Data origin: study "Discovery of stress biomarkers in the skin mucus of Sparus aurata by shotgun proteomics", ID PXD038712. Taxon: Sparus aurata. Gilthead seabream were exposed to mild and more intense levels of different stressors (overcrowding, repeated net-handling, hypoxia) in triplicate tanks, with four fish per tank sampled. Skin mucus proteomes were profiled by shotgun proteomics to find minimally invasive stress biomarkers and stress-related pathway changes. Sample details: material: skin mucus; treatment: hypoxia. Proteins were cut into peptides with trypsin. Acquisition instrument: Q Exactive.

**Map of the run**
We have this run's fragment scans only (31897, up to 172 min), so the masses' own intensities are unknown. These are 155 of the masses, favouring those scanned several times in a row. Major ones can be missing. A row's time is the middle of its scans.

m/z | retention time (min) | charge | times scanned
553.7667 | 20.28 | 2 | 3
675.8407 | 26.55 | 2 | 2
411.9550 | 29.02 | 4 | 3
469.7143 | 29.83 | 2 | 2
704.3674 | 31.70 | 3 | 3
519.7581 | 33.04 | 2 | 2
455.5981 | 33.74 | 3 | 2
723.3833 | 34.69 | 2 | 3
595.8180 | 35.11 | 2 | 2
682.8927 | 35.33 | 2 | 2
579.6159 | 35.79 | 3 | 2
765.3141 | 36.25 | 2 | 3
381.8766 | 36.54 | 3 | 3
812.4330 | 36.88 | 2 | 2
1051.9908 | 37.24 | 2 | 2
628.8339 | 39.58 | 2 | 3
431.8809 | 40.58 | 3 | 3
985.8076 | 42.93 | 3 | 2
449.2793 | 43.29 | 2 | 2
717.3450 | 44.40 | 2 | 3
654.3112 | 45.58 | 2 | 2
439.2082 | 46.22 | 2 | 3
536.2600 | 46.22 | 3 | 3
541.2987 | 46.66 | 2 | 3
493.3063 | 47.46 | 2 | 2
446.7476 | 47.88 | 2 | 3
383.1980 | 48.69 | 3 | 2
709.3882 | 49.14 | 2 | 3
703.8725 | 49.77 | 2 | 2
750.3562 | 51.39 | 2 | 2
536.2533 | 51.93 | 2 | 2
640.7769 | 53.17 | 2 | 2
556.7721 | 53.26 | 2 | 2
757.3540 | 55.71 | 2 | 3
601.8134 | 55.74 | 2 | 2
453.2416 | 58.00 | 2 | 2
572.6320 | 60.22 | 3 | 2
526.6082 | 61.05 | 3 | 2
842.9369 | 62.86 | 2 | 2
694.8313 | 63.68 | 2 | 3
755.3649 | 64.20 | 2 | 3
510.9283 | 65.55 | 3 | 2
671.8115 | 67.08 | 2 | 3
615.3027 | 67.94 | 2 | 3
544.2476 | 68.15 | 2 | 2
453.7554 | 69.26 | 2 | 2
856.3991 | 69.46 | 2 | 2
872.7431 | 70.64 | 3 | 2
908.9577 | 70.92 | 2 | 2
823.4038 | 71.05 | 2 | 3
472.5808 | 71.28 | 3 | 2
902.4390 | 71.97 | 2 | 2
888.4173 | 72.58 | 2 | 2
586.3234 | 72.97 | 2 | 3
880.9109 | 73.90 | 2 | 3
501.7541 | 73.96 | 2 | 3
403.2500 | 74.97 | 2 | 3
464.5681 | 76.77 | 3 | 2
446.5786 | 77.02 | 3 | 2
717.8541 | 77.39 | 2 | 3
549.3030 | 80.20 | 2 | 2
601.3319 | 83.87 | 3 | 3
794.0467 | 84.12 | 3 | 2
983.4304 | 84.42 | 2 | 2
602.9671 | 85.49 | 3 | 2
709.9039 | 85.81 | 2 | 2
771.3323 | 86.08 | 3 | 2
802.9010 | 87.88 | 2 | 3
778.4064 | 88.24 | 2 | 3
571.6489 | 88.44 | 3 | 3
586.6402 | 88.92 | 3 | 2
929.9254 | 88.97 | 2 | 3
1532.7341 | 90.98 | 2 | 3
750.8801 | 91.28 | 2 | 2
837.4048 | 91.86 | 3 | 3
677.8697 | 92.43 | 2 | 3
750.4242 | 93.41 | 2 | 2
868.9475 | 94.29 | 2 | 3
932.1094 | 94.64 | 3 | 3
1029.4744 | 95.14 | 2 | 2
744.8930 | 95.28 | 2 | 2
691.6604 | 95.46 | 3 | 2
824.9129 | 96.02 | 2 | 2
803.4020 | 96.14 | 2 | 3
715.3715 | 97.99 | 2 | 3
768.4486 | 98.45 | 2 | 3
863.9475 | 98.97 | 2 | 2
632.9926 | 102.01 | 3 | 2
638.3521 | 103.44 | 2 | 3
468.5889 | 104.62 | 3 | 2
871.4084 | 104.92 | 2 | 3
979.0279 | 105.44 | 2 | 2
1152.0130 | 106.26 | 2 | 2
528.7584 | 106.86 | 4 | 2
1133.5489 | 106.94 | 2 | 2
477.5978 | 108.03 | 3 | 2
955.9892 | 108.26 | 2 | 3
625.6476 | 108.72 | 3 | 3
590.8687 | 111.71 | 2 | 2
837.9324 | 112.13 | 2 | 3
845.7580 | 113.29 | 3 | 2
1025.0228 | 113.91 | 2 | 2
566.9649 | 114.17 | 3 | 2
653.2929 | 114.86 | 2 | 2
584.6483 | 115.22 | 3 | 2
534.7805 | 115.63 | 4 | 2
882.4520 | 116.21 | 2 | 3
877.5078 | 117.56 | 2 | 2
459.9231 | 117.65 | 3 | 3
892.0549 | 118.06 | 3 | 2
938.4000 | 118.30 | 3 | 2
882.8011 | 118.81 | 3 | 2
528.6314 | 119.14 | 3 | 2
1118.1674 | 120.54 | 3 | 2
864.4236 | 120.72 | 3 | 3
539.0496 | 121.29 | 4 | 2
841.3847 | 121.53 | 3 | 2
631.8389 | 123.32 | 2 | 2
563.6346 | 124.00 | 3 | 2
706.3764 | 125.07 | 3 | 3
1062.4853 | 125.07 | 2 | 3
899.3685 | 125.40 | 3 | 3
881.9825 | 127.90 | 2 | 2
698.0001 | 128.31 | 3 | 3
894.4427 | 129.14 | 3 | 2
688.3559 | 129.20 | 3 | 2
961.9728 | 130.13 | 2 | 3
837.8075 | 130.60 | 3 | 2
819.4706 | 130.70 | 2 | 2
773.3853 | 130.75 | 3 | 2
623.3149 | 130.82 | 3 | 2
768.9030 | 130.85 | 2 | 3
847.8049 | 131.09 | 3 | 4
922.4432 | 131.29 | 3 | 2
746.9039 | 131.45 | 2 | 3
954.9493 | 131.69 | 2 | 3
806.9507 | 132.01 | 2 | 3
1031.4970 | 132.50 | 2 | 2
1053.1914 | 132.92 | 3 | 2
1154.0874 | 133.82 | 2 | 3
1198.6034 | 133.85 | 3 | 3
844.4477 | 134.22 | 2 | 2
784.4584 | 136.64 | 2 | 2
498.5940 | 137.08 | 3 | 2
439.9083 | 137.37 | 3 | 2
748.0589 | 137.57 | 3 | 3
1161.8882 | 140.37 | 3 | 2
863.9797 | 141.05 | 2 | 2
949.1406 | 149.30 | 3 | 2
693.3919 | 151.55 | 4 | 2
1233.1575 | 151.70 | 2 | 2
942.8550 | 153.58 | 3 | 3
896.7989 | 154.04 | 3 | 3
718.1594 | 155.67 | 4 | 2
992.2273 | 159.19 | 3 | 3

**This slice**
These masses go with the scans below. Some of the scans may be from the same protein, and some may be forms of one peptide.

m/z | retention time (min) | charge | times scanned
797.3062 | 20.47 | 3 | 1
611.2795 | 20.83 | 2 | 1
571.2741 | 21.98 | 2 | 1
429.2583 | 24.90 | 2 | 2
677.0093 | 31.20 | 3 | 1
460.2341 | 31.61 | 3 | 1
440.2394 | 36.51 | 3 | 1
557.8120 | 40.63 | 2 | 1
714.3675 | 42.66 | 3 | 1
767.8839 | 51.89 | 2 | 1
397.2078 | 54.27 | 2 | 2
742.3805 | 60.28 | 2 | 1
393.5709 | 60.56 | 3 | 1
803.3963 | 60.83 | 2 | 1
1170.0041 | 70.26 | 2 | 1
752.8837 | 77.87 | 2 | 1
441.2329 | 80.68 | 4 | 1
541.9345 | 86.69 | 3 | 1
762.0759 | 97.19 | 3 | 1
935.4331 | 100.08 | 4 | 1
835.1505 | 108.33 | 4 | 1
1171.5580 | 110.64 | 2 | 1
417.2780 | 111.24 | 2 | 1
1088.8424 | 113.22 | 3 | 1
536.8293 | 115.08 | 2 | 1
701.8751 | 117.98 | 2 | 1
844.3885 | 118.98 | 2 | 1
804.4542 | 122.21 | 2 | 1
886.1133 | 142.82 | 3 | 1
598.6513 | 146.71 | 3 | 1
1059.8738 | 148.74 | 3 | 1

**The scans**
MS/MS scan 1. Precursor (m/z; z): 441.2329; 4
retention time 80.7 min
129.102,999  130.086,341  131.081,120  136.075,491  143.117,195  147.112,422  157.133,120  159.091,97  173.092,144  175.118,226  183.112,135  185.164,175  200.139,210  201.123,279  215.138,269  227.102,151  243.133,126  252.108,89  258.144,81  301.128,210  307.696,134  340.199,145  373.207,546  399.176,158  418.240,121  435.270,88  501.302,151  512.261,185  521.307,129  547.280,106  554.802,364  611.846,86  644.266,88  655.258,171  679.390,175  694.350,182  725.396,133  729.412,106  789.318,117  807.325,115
Marked peaks:
  129.102 y1-H2O
  130.086 y1-NH3
  136.075 immonium Y
  147.112 y1
  215.138 a2
  243.133 b2
  258.144 y2-H2O
  307.696 y5^2+
  373.207 y3
  501.302 y4
  729.412 y6
Leading candidate: LEVYHYDIDIKPEK [90%]

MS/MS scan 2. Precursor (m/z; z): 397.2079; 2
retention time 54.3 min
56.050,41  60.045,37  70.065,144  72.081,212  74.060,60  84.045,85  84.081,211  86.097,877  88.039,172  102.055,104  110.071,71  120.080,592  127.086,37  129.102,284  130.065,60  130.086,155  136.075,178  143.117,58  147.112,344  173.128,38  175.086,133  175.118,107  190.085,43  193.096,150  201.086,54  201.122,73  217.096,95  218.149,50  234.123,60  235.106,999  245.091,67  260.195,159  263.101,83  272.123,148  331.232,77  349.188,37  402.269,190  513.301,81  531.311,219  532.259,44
Marked peaks:
  84.045 immonium E-H2O
  84.081 immonium K-NH3
  86.097 immonium L/I
  88.039 a1
  102.055 immonium E
  120.080 immonium F
  129.102 y1-H2O
  130.086 y1-NH3
  147.112 y1
  201.086 internal EA
  235.106 a2
  245.091 b2-H2O
  260.195 y2
  263.101 b2
  272.123 internal EAA
  331.232 y3
  402.269 y4
  513.301 y5-H2O
  531.311 y5
Leading candidate: DFEAALK [99%]

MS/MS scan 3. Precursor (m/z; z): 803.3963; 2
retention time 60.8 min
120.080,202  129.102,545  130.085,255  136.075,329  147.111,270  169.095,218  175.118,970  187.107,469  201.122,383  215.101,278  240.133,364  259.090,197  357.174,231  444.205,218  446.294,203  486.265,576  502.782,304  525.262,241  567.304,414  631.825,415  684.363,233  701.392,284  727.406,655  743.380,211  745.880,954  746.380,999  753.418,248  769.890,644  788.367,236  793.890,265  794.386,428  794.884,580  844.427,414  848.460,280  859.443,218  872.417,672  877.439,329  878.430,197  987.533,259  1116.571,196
Marked peaks:
  120.080 immonium F
  175.118 y1
  187.107 a2
  201.122 internal LS
  215.101 b2
  259.090 internal EE
  486.265 y4-NH3
  502.782 y8^2+
  567.304 y9^2+
  631.825 y10^2+
  684.363 y6-NH3
  701.392 y6
  745.880 y12^2+
  746.380 y12^2+ 13C
  794.386 precursor-H2O^2+
  794.884 precursor-NH3^2+
  848.460 y7
  987.533 y8-NH3
  1116.571 y9-NH3
Leading candidate: DVEEERFPTQLSR [99%]

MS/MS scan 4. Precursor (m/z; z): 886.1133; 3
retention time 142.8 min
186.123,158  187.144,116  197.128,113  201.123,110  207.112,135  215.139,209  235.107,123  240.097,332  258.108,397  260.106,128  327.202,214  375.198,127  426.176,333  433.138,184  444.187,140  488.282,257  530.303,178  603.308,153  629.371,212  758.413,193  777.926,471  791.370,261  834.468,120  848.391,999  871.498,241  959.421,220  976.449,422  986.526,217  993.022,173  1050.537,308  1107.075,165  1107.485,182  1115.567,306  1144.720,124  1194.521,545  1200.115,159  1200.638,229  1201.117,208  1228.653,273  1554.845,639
Marked peaks:
  240.097 b2-H2O
  258.108 b2
  327.202 internal PTK
  426.176 b3-H2O
  433.138 internal DGME
  444.187 b3
  530.303 y4
  629.371 y5
  758.413 y6
  777.926 y13^2+
  834.468 y14^2+
  871.498 y7
  986.526 y8
  993.022 y17^2+
  1050.537 y18^2+
  1107.075 y19^2+
  1115.567 y9
  1200.115 y20^2+
  1228.653 y10
  1554.845 y13
Leading candidate: EQWLDGMEIPTKLEDLEVVQQR [99%]

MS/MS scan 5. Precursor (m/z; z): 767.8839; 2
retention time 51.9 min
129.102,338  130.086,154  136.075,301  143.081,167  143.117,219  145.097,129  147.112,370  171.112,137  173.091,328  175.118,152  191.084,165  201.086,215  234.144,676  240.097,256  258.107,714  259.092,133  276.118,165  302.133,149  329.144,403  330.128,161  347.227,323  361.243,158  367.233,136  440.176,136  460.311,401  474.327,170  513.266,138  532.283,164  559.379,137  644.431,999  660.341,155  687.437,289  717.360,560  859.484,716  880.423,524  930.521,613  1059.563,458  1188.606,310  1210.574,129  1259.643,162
Marked peaks:
  129.102 y1-H2O
  130.086 y1-NH3
  143.117 internal AV-CO
  145.097 internal TA-CO
  147.112 y1
  171.112 internal AV
  173.091 internal TA
  201.086 internal AE
  234.144 y2
  258.107 b3-H2O
  259.092 internal EE
  276.118 b3
  302.133 internal TAE
  329.144 b4-H2O
  330.128 internal AEE
  347.227 y3
  460.311 y4
  559.379 y5
  687.437 y7
  859.484 y9
  930.521 y10
  1059.563 y11
  1188.606 y12
  1259.643 y13
Leading candidate: SSTAEEAGDGAVLISK [99%]

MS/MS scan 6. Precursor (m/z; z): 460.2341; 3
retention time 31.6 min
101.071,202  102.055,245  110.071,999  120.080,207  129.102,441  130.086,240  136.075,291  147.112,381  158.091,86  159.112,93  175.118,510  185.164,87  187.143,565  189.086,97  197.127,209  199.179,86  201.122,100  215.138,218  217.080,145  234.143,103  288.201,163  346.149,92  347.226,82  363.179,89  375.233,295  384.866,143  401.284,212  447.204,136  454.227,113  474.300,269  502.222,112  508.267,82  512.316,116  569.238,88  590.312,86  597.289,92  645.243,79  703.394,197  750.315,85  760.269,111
Marked peaks:
  101.071 immonium Q
  102.055 a1
  110.071 immonium H
  120.080 immonium F
  158.091 y1-NH3
  175.118 y1
  346.149 b3-H2O
  375.233 y3
  384.866 y9^3+
  454.227 precursor-H2O^3+
  474.300 y4
  508.267 y8^2+
  750.315 b6-H2O
Leading candidate: EPHFEQHVTVR [90%]

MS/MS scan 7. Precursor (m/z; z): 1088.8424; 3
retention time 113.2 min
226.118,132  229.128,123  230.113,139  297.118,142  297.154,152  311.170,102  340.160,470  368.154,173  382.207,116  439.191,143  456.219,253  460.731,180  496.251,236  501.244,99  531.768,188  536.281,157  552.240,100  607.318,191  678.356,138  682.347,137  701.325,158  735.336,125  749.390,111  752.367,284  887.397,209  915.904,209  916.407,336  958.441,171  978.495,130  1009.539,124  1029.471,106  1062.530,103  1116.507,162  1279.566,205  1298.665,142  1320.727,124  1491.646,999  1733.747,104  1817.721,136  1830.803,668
Marked peaks: no ion series assigned
Leading candidate: unidentified

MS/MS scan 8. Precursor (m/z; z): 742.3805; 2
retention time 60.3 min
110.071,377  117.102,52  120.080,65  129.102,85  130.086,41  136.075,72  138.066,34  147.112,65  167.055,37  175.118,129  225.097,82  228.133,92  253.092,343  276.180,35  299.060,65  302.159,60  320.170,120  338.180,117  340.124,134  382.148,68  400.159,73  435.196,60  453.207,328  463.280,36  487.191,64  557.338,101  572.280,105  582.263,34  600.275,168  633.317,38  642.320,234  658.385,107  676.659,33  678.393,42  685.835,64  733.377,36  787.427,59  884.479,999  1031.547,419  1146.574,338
Marked peaks:
  110.071 immonium H
  120.080 immonium F
  175.118 y1
  225.097 internal SH
  253.092 internal HD
  320.170 b3-H2O
  338.180 b3
  340.124 internal SHD
  400.159 internal HDF
  435.196 b4-H2O
  453.207 b4
  487.191 internal SHDF
  557.338 y5
  572.280 a5
  582.263 b5-H2O
  600.275 b5
  633.317 y11-H2O^2+
  642.320 y11^2+
  658.385 y6
  685.835 y12^2+
  733.377 precursor-H2O^2+
  787.427 y7
  884.479 y8
  1031.547 y9
  1146.574 y10
Leading candidate: LSHDFPETPVSVR [99%]

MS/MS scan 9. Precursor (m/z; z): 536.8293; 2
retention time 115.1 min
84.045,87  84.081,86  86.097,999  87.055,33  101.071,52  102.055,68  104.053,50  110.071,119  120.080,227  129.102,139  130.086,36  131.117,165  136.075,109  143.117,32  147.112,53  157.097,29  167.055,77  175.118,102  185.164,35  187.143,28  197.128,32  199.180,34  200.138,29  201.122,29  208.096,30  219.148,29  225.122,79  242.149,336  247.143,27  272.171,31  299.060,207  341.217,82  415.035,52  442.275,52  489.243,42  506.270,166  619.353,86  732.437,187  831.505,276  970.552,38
Marked peaks:
  84.045 immonium Q-NH3
  86.097 immonium L/I
  101.071 immonium Q
  120.080 immonium F
  175.118 y1
  225.122 b2-NH3
  242.149 b2
  341.217 b3
  489.243 y4-NH3
  506.270 y4
  619.353 y5
  732.437 y6
  831.505 y7
Leading candidate: LQVILPFSR [99%]

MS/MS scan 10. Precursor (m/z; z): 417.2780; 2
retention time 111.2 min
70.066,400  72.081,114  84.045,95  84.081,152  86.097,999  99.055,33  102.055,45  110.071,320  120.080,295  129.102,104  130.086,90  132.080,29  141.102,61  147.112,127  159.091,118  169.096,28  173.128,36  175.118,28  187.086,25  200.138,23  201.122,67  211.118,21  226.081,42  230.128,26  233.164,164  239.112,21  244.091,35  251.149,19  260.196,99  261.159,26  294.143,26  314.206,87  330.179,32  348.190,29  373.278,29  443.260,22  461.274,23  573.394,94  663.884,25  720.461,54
Marked peaks:
  84.081 immonium K-NH3
  86.097 immonium L/I
  120.080 immonium F
  129.102 y1-H2O
  130.086 y1-NH3
  147.112 y1
  173.128 internal SL-CO
  201.122 internal SL
  233.164 a2
  260.196 y2
  261.159 b2
  314.206 internal SLL
  330.179 b3-H2O
  348.190 b3
  373.278 y3
  443.260 b4-H2O
  461.274 b4
  573.394 y5
  720.461 y6
Leading candidate: LFSLLIK [95%]

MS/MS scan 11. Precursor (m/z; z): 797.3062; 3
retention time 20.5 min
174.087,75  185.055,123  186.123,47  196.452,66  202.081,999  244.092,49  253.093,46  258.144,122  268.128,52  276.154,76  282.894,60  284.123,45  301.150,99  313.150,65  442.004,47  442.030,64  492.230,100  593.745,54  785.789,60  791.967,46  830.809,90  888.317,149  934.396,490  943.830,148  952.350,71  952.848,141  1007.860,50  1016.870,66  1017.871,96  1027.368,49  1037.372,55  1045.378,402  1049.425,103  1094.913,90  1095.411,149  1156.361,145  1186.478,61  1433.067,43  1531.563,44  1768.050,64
Marked peaks:
  174.087 a2
  185.055 b2-NH3
  202.081 b2
  244.092 internal QD
  253.093 internal DH
  258.144 y2-H2O
  276.154 y2
  284.123 b3-NH3
  301.150 b3
  492.230 y4
  593.745 y10^2+
  830.809 y14^2+
  888.317 y15^2+
  934.396 y8
  943.830 y16-NH3^2+
  952.350 y16^2+
  952.848 y16^2+ 13C
  1007.860 y17-H2O^2+
  1016.870 y17^2+
  1045.378 y18^2+
  1049.425 y9
  1094.913 y19^2+
  1095.411 y19^2+ 13C
  1186.478 y10
  1531.563 y13
Leading candidate: SNVGEQDEDDDHDPSEESEEK [99%]

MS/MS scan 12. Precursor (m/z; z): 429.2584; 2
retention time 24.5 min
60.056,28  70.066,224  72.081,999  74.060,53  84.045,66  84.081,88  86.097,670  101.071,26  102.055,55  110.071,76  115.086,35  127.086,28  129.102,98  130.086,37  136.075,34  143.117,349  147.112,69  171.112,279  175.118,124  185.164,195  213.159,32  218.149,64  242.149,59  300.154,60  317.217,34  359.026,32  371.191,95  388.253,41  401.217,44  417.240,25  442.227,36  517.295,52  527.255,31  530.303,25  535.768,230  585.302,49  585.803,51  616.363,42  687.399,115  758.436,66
Marked peaks:
  72.081 immonium V
  84.045 immonium E-H2O
  84.081 immonium K-NH3
  102.055 immonium E
  129.102 y1-H2O
  130.086 y1-NH3
  143.117 a2
  147.112 y1
  171.112 b2
  218.149 y2
  242.149 b3
  300.154 internal AVE
  317.217 y3
  371.191 internal AAVE
  388.253 y4
  517.295 y5
  616.363 y6
  687.399 y7
  758.436 y8
Leading candidate: VAAVEAVAK [99%]

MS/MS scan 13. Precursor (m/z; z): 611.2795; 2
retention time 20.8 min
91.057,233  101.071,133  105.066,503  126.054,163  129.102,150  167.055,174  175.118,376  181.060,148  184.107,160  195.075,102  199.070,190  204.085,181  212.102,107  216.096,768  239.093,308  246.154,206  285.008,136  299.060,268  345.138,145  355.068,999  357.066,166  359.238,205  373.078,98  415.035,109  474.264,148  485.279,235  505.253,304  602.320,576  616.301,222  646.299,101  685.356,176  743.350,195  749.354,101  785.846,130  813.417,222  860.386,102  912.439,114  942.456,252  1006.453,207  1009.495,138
Marked peaks:
  101.071 immonium Q
  175.118 y1
  199.070 b2-NH3
  216.096 b2
  246.154 y2
  345.138 b3
  359.238 y3
  474.264 y4
  602.320 y6
  685.356 y7-CH4SO
  749.354 y7
  813.417 y8-CH4SO
  860.386 y8-NH3
  942.456 y9-CH4SO
  1006.453 y9
Leading candidate: SQEQM[Oxidation]GADIAR [99%]

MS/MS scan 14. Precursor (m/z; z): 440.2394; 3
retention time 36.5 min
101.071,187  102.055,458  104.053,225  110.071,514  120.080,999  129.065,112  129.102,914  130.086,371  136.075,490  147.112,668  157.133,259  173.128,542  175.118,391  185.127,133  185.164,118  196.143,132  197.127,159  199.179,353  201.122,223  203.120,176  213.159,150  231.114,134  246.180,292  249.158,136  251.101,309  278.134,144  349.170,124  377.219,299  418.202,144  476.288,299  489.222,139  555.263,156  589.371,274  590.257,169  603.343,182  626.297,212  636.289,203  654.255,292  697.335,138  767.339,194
Marked peaks:
  101.071 immonium Q
  102.055 immonium E
  104.053 immonium M
  129.102 y1-H2O
  130.086 y1-NH3
  147.112 y1
  246.180 y2
  377.219 y3
  476.288 y4
  589.371 y5
Leading candidate: AKDEQSALVMVK [90%]

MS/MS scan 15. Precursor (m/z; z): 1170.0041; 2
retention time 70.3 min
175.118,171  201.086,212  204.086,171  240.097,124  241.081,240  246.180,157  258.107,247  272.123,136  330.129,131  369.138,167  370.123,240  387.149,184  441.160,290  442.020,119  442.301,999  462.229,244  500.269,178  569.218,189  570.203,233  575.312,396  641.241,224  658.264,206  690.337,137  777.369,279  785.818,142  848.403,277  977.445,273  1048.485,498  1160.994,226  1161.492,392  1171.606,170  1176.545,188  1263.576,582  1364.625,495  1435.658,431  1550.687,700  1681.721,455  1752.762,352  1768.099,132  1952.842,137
Marked peaks:
  175.118 y1
  201.086 internal EA
  240.097 b2-H2O
  241.081 b2-NH3
  258.107 b2
  272.123 internal AEA
  330.129 internal EEA
  369.138 b3-H2O
  370.123 b3-NH3
  387.149 b3
  441.160 b4-NH3
  462.229 y4
  569.218 b5-H2O
  570.203 b5-NH3
  575.312 y5
  641.241 b6-NH3
  658.264 b6
  690.337 y6
  777.369 y7
  848.403 y8
  977.445 y9
  1048.485 y10
  1160.994 precursor-H2O^2+
  1161.492 precursor-NH3^2+
  1176.545 y11
  1263.576 y12
  1364.625 y13
  1435.658 y14
  1550.687 y15
  1681.721 y16
  1752.762 y17
  1952.842 y19
Leading candidate: QEEAEAMDATSQAEASDLSAER [99%]

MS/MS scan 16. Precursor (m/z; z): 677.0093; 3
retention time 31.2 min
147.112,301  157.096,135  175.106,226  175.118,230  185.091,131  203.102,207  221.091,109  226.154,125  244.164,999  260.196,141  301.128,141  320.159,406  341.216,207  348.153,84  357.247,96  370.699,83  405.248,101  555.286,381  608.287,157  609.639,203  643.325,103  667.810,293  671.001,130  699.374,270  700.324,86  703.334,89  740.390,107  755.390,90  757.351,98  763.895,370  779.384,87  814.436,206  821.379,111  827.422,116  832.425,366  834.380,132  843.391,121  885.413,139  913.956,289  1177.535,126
Marked peaks:
  147.112 y1
  175.106 a2
  185.091 b2-H2O
  203.102 b2
  260.196 y2
  301.128 internal YH
  348.153 b3-H2O
  555.286 y14^3+
  608.287 b10^2+
  609.639 y15^3+
  643.325 y16^3+
  671.001 precursor-H2O^3+
  699.374 y12^2+
  700.324 b12^2+
  757.351 b13^2+
  763.895 y13^2+
  814.436 y7
  821.379 b14^2+
  832.425 y14^2+
  885.413 b15^2+
  913.956 y15^2+
Leading candidate: TTYHEGLRQEPSNQQLK [99%]

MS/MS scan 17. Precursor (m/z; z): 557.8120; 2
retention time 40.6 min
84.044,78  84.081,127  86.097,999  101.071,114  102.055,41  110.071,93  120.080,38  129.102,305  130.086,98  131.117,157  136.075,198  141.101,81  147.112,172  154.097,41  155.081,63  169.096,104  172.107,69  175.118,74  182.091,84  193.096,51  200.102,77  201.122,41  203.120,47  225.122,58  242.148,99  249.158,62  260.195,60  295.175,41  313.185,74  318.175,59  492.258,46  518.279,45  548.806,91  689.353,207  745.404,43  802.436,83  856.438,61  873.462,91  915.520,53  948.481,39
Marked peaks:
  84.044 immonium Q-NH3
  84.081 immonium K-NH3
  86.097 immonium L/I
  101.071 a1
  129.102 y1-H2O
  130.086 y1-NH3
  147.112 y1
  172.107 a2
  182.091 b2-H2O
  200.102 b2
  201.122 internal IS
  295.175 b3-H2O
  313.185 b3
  318.175 y3
  548.806 precursor-H2O^2+
  689.353 y7
  802.436 y8
  915.520 y9
Leading candidate: QALISNGLGNK [99%]

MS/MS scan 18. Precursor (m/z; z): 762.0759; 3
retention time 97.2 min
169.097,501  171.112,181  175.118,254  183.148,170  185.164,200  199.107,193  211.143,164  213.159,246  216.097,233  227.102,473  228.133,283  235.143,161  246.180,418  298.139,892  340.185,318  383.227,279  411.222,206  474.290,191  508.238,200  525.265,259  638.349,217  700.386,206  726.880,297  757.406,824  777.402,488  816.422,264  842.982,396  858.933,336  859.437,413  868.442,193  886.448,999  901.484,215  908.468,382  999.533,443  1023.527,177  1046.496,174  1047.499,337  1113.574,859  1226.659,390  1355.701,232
Marked peaks:
  175.118 y1
  816.422 y14^2+
  901.484 b8
Leading candidate: RPASLQTFPLQLENGQTVER [60%]

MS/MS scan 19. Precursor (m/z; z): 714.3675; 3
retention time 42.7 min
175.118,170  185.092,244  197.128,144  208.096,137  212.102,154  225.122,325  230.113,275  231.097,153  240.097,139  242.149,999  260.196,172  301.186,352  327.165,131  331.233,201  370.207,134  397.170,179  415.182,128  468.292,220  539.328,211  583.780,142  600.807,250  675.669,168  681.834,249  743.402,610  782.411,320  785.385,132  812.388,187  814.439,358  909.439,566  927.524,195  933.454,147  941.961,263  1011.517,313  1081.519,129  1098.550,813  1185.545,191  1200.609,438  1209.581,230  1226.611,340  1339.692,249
Marked peaks:
  212.102 internal QT-H2O
  225.122 b2-NH3
  230.113 internal QT
  231.097 internal TE
  242.149 b2
  260.196 y2
  331.233 y3
  370.207 b3
  468.292 y4
  539.328 y5
  782.411 y7
  941.961 y17-NH3^2+
  1011.517 y9
  1081.519 y10-NH3
  1098.550 y10
  1209.581 y11-NH3
  1226.611 y11
  1339.692 y12
Leading candidate: LQQTTTELQSTQNEAHALK [99%]

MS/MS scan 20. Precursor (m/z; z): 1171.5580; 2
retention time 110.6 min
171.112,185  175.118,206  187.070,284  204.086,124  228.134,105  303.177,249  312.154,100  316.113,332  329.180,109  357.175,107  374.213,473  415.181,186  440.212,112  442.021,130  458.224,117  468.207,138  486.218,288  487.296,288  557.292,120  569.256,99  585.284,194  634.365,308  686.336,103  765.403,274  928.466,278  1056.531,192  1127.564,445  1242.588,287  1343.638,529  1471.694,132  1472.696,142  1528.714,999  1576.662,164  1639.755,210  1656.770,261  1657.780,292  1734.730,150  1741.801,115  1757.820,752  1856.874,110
Marked peaks:
  171.112 b2
  175.118 y1
  187.070 internal GE
  228.134 b3
  303.177 y2
  316.113 internal GEE
  329.180 a4
  357.175 b4
  374.213 y3
  415.181 internal VGEE
  458.224 a5
  468.207 b5-H2O
  486.218 b5
  487.296 y4
  557.292 a6
  585.284 b6
  634.365 y5
  686.336 b7
  765.403 y6
  928.466 y7
  1056.531 y8
  1127.564 y9
  1242.588 y10
  1343.638 y11
  1471.694 y12
  1472.696 y12 13C
  1528.714 y13
  1639.755 y14-NH3
  1656.770 y14
  1657.780 y14 13C
  1757.820 y15
  1856.874 y16
Leading candidate: AVGEEVTQGQTDAQYMFLAQR [99%]

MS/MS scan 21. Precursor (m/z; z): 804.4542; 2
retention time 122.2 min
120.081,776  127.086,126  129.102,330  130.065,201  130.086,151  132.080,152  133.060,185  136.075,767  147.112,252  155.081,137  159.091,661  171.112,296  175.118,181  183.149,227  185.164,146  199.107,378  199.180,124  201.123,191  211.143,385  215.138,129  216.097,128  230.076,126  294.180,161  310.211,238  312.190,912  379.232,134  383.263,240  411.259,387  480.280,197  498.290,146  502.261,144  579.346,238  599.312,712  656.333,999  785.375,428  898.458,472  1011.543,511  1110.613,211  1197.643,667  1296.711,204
Marked peaks:
  127.086 internal GP-CO
  129.102 y1-H2O
  130.086 y1-NH3
  147.112 y1
  155.081 internal GP
  171.112 a2
  183.149 internal PL-CO
  199.107 b2
  211.143 internal PL
  294.180 b3-H2O
  310.211 internal PLV
  312.190 b3
  383.263 a4
  411.259 b4
  480.280 b5-H2O
  498.290 b5
  502.261 y5
  579.346 b6-H2O
  599.312 y6
  656.333 y7
  785.375 y8
  898.458 y9
  1011.543 y10
  1110.613 y11
  1197.643 y12
  1296.711 y13
Leading candidate: TPLVSVLLEGPPNSGK [99%]

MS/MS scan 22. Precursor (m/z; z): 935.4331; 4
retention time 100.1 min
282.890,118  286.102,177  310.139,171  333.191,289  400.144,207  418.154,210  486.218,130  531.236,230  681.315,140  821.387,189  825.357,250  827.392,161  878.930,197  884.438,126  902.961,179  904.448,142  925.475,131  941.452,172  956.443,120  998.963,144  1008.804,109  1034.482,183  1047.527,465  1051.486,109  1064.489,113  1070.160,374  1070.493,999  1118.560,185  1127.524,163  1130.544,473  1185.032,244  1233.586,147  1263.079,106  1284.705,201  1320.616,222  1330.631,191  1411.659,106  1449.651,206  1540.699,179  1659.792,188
Marked peaks:
  286.102 b3-H2O
  333.191 y2
  400.144 b4-H2O
  418.154 b4
  531.236 b5
  827.392 y15^2+
  904.448 y8
  941.452 y17^2+
  998.963 y18^2+
  1034.482 y19^2+
  1070.160 y30^3+
  1070.493 y30^3+ 13C
  1130.544 y10
  1411.659 y13
  1540.699 y14
Leading candidate: DTSNIGQERVDGVN[Deamidated]GQADDLIESGHPENASVAEWK [60%] or DTSNIGQER[Deamidated]VDGVNGQADDLIESGHPENASVAEWK [15%] or DTSNIGQERVDGVNGQ[Deamidated]ADDLIESGHPENASVAEWK [5%]
Localization is not certain.

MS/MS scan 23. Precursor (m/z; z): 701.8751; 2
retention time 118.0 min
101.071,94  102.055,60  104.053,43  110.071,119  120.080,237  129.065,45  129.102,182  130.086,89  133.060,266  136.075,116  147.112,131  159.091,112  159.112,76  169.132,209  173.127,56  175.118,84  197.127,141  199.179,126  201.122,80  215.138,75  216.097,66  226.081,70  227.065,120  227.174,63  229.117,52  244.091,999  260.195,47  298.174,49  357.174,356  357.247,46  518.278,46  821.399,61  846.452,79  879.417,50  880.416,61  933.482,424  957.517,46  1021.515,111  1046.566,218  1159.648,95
Marked peaks:
  101.071 immonium Q
  102.055 immonium E
  129.102 y1-H2O
  130.086 y1-NH3
  147.112 y1
  173.127 internal IS-CO
  199.179 internal LI-CO
  201.122 internal IS
  216.097 a2
  226.081 b2-H2O
  227.065 b2-NH3
  227.174 internal LI
  244.091 b2
  260.195 y2
  357.174 b3
  518.278 y4
  846.452 y7
  933.482 y8
  1046.566 y9
  1159.648 y10
Leading candidate: DQLISSLQEELK [99%]

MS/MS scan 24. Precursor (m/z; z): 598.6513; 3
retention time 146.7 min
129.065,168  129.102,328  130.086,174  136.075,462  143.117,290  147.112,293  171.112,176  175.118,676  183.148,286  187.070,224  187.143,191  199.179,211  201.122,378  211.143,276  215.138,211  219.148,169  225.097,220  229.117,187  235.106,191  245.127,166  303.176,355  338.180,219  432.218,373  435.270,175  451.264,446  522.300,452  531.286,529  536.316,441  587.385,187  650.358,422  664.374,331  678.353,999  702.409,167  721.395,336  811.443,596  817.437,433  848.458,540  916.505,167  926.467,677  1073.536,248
Marked peaks:
  175.118 y1
  225.097 b2
  338.180 b3
  435.270 y3
  451.264 b4
  522.300 b5
  536.316 y4
  650.358 b6
  664.374 y5
  721.395 b7
  811.443 y6
  926.467 y7
  1073.536 y8
Leading candidate: HSLLAQAFDFQTFLR [99%]

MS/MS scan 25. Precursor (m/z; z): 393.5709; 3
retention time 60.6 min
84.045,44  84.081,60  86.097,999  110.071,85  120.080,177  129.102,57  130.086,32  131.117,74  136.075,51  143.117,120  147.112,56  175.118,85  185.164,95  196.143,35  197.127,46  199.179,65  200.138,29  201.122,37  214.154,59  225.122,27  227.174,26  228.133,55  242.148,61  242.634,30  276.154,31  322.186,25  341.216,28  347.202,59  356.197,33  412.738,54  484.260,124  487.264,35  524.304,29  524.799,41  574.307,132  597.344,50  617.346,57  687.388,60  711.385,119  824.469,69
Marked peaks:
  84.045 immonium Q-NH3
  86.097 immonium L/I
  110.071 immonium H
  175.118 y1
  199.179 internal IL-CO
  200.138 internal LN-CO
  214.154 a2
  225.122 b2-NH3
  227.174 internal IL
  228.133 internal LN
  242.148 b2
  242.634 y4^2+
  341.216 internal ILN
  347.202 y3
  356.197 y6^2+
  412.738 y7^2+
  484.260 y4
  524.304 y9-H2O^2+
  524.799 y9-NH3^2+
  597.344 y5
  711.385 y6
  824.469 y7
Leading candidate: IQILNIHTAR [99%]

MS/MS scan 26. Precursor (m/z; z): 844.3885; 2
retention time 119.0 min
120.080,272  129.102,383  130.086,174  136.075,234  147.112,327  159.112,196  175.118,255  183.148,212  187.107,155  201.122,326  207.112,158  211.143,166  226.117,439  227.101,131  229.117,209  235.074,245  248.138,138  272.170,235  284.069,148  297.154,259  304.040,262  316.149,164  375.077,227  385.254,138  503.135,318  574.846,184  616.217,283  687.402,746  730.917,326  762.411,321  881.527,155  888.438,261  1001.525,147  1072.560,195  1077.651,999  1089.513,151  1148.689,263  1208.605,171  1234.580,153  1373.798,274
Marked peaks:
  120.080 immonium F
  129.102 y1-H2O
  130.086 y1-NH3
  136.075 immonium Y
  147.112 y1
  235.074 b2
  762.411 y6
  1208.605 y10
Leading candidate: SM[Oxidation]MNPFAMPNLYQK [80%] or SMM[Oxidation]NPFAMPNLYQK [10%]
Localization is not certain.
Further peaks fit a co-eluting peptide: DISPQAPVHFLVIPR [z=2] - y1 175.118, b2 229.117, y2 272.170, b3 316.149, y3 385.254, y9 1077.651, y10 1148.689, y12 1373.798

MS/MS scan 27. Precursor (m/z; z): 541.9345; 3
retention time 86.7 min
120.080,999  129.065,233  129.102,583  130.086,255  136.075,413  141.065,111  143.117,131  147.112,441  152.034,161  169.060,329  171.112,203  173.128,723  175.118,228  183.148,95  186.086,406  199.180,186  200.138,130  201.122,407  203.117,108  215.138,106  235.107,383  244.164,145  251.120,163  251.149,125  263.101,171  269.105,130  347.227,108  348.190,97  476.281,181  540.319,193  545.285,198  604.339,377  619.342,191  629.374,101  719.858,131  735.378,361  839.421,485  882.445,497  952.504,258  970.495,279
Marked peaks:
  120.080 immonium F
  129.102 y1-H2O
  130.086 y1-NH3
  136.075 immonium Y
  147.112 y1
  169.060 b2-NH3
  186.086 b2
  347.227 y3
  348.190 y6^2+
  545.285 y10^2+
  719.858 y13^2+
  839.421 y8
  952.504 y9
Leading candidate: GQAFMHLGSGYQSLK [99%]
Further peaks fit a co-eluting peptide: SLFMQTLSR [z=2] - y1 175.118, b2 201.122, y4 476.281, y5 604.339, y6 735.378, y7 882.445

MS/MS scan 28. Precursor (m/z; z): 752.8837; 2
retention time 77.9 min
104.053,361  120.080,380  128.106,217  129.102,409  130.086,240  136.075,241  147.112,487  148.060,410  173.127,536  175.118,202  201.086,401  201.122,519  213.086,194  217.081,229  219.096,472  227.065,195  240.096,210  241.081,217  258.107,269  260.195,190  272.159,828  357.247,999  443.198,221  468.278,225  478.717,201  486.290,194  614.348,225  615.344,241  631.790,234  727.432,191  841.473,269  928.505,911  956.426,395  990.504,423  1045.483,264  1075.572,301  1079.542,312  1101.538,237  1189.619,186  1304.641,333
Marked peaks:
  120.080 immonium F
  129.102 y1-H2O
  130.086 y1-NH3
  147.112 y1
  173.127 a2
  201.122 b2
  217.081 internal TD
  240.096 internal QE-H2O
  258.107 internal QE
  260.195 y2
  357.247 y3
  468.278 y4-H2O
  486.290 y4
  614.348 y5
  727.432 y6
  841.473 y7
  928.505 y8
  1075.572 y9
  1189.619 y10
  1304.641 y11
Leading candidate: VTDNFSNLQEPLK [99%]

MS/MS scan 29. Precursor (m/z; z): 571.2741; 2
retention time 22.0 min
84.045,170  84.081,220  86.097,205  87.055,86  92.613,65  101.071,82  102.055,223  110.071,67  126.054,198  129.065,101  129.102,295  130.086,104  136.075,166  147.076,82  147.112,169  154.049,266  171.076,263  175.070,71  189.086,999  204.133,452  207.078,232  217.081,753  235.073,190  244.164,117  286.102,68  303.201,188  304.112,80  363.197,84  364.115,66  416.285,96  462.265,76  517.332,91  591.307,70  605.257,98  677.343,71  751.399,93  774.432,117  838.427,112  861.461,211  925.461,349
Marked peaks:
  84.045 immonium E-H2O
  84.081 immonium K-NH3
  86.097 immonium L/I
  102.055 immonium E
  129.102 y1-H2O
  130.086 y1-NH3
  147.076 internal SS-CO
  147.112 y1
  175.070 internal SS
  189.086 a2
  204.133 y2
  207.078 internal SM[Oxidation]-CO
  217.081 b2
  235.073 internal SM[Oxidation]
  286.102 b3-H2O
  303.201 y3
  304.112 b3
  416.285 y4
  517.332 y5
  751.399 y7
  774.432 y8-CH4SO
  838.427 y8
  861.461 y9-CH4SO
  925.461 y9
Leading candidate: SESSSM[Oxidation]TLVGK [99%]

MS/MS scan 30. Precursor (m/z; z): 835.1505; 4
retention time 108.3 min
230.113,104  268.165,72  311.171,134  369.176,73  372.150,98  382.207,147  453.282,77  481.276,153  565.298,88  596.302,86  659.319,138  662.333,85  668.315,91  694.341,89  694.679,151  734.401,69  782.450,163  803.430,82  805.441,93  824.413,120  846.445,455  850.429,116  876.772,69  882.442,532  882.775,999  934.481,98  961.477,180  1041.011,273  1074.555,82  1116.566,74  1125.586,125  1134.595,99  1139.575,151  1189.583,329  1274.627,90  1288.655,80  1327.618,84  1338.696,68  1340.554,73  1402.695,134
Marked peaks:
  369.176 internal PPSS
  372.150 b5-H2O
  565.298 internal PPSSPV
  659.319 y12^2+
  668.315 y6
  694.341 y18^3+
  694.679 y18^3+ 13C
  882.442 y24^3+
  882.775 y24^3+ 13C
  1041.011 y18^2+
  1274.627 y23^2+
Leading candidate: SSGSASSEPPSSPVPEYVFKPPSRPDFGTMGR [60%]

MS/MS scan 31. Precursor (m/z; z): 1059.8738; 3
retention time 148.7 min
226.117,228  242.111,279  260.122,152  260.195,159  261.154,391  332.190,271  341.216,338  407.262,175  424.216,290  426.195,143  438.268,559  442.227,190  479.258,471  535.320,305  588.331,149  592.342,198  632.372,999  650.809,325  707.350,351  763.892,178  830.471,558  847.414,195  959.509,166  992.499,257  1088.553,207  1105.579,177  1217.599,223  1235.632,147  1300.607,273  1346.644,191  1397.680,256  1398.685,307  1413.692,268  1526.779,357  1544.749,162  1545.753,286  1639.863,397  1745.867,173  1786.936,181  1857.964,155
Marked peaks:
  341.216 y3
  438.268 y4
  535.320 y5
  632.372 y6
  830.471 y8
  959.509 y9
  1088.553 y10
  1217.599 y11
  1346.644 y12
Leading candidate: VMTTLSVLLGLNLSEMEEEEEPTPPPPPK [90%]

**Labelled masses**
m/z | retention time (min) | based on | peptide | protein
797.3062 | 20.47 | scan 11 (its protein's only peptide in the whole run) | SNVGEQDEDDDHDPSEESEEK | WDR81 (rests on one peptide)
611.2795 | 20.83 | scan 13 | SQEQM[Oxidation]GADIAR | MCM3
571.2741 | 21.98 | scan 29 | SESSSM[Oxidation]TLVGK | NSF
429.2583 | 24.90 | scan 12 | VAAVEAVAK | SPTBN2
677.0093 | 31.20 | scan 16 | TTYHEGLRQEPSNQQLK | STIP1
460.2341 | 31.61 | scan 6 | EPHFEQHVTVR | NSF
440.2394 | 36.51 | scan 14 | AKDEQSALVMVK | SPTBN2
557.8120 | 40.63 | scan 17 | QALISNGLGNK | ALAD
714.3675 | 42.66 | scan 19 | LQQTTTELQSTQNEAHALK | golgb1
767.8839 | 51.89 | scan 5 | SSTAEEAGDGAVLISK | si:dkey-250d21.1
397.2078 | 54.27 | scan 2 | DFEAALK | STIP1
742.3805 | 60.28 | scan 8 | LSHDFPETPVSVR | DAPL1
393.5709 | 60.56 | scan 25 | IQILNIHTAR | NSF
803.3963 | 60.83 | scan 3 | DVEEERFPTQLSR | SMU1
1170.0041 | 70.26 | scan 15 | QEEAEAMDATSQAEASDLSAER | MCM3
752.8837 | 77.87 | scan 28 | VTDNFSNLQEPLK | SPTBN2
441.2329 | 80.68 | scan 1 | LEVYHYDIDIKPEK | AGO2
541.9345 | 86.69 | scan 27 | GQAFMHLGSGYQSLK | si:dkey-250d21.1
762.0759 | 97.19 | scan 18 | RPASLQTFPLQLENGQTVER (uncertain) | a variant or close relative of AGO2, if the peptide is right
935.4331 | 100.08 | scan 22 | DTSNIGQERVDGVN[Deamidated]GQADDLIESGHPENASVAEWK (site uncertain) | SPTBN2
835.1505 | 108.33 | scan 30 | SSGSASSEPPSSPVPEYVFKPPSRPDFGTMGR (uncertain) | AGO2, if the peptide is right
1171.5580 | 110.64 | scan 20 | AVGEEVTQGQTDAQYMFLAQR | SPTBN2
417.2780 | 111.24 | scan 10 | LFSLLIK | NSF
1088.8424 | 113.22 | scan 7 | not assigned | -
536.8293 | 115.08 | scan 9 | LQVILPFSR | si:dkey-250d21.1
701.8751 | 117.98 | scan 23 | DQLISSLQEELK | golgb1
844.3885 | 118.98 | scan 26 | SM[Oxidation]MNPFAMPNLYQK (site uncertain) | STIP1
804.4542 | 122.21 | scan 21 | TPLVSVLLEGPPNSGK | NSF
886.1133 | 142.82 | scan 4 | EQWLDGMEIPTKLEDLEVVQQR | SPTBN2
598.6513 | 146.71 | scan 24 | HSLLAQAFDFQTFLR | SPTBN2
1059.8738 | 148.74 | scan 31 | VMTTLSVLLGLNLSEMEEEEEPTPPPPPK | STIP1

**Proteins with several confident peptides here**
- Scans 2, 16, 26 and 31: 4 peptides of Stress-induced-phosphoprotein 1 (STIP1, A0A671U2K8). These scans cover residues 121-137, 151-164, 203-231 and 267-273 of its 570 residues.
- Scans 4, 12, 14, 20, 22, 24 and 28: 7 peptides of Spectrin beta chain (SPTBN2, A0A671YL46). These scans cover residues 481-489, 872-893, 1126-1146, 1165-1179, 1466-1478, 1623-1634 and 1748-1782 of its 2377 residues.
- Scans 5, 9 and 27: 3 peptides of Uncharacterized LOC115594137 (si:dkey-250d21.1, A0A671VPK0). These scans cover residues 1519-1533, 2115-2130 and 2411-2419 of its 2448 residues.
- Scans 6, 10, 21, 25 and 29: 5 peptides of Vesicle-fusing ATPase (NSF, A0A671XHF0). These scans cover residues 30-40, 145-151, 181-191, 397-406 and 527-542 of its 745 residues.
- Scans 13 and 15: 2 peptides of DNA replication licensing factor MCM3 (MCM3, A0A671WTF9). These scans cover residues 601-611 and 731-752 of its 817 residues.
- Scans 19 and 23: 2 peptides of Golgin B1 (golgb1, A0A671VXN4). These scans cover residues 1432-1443 and 2281-2299 of its 2993 residues.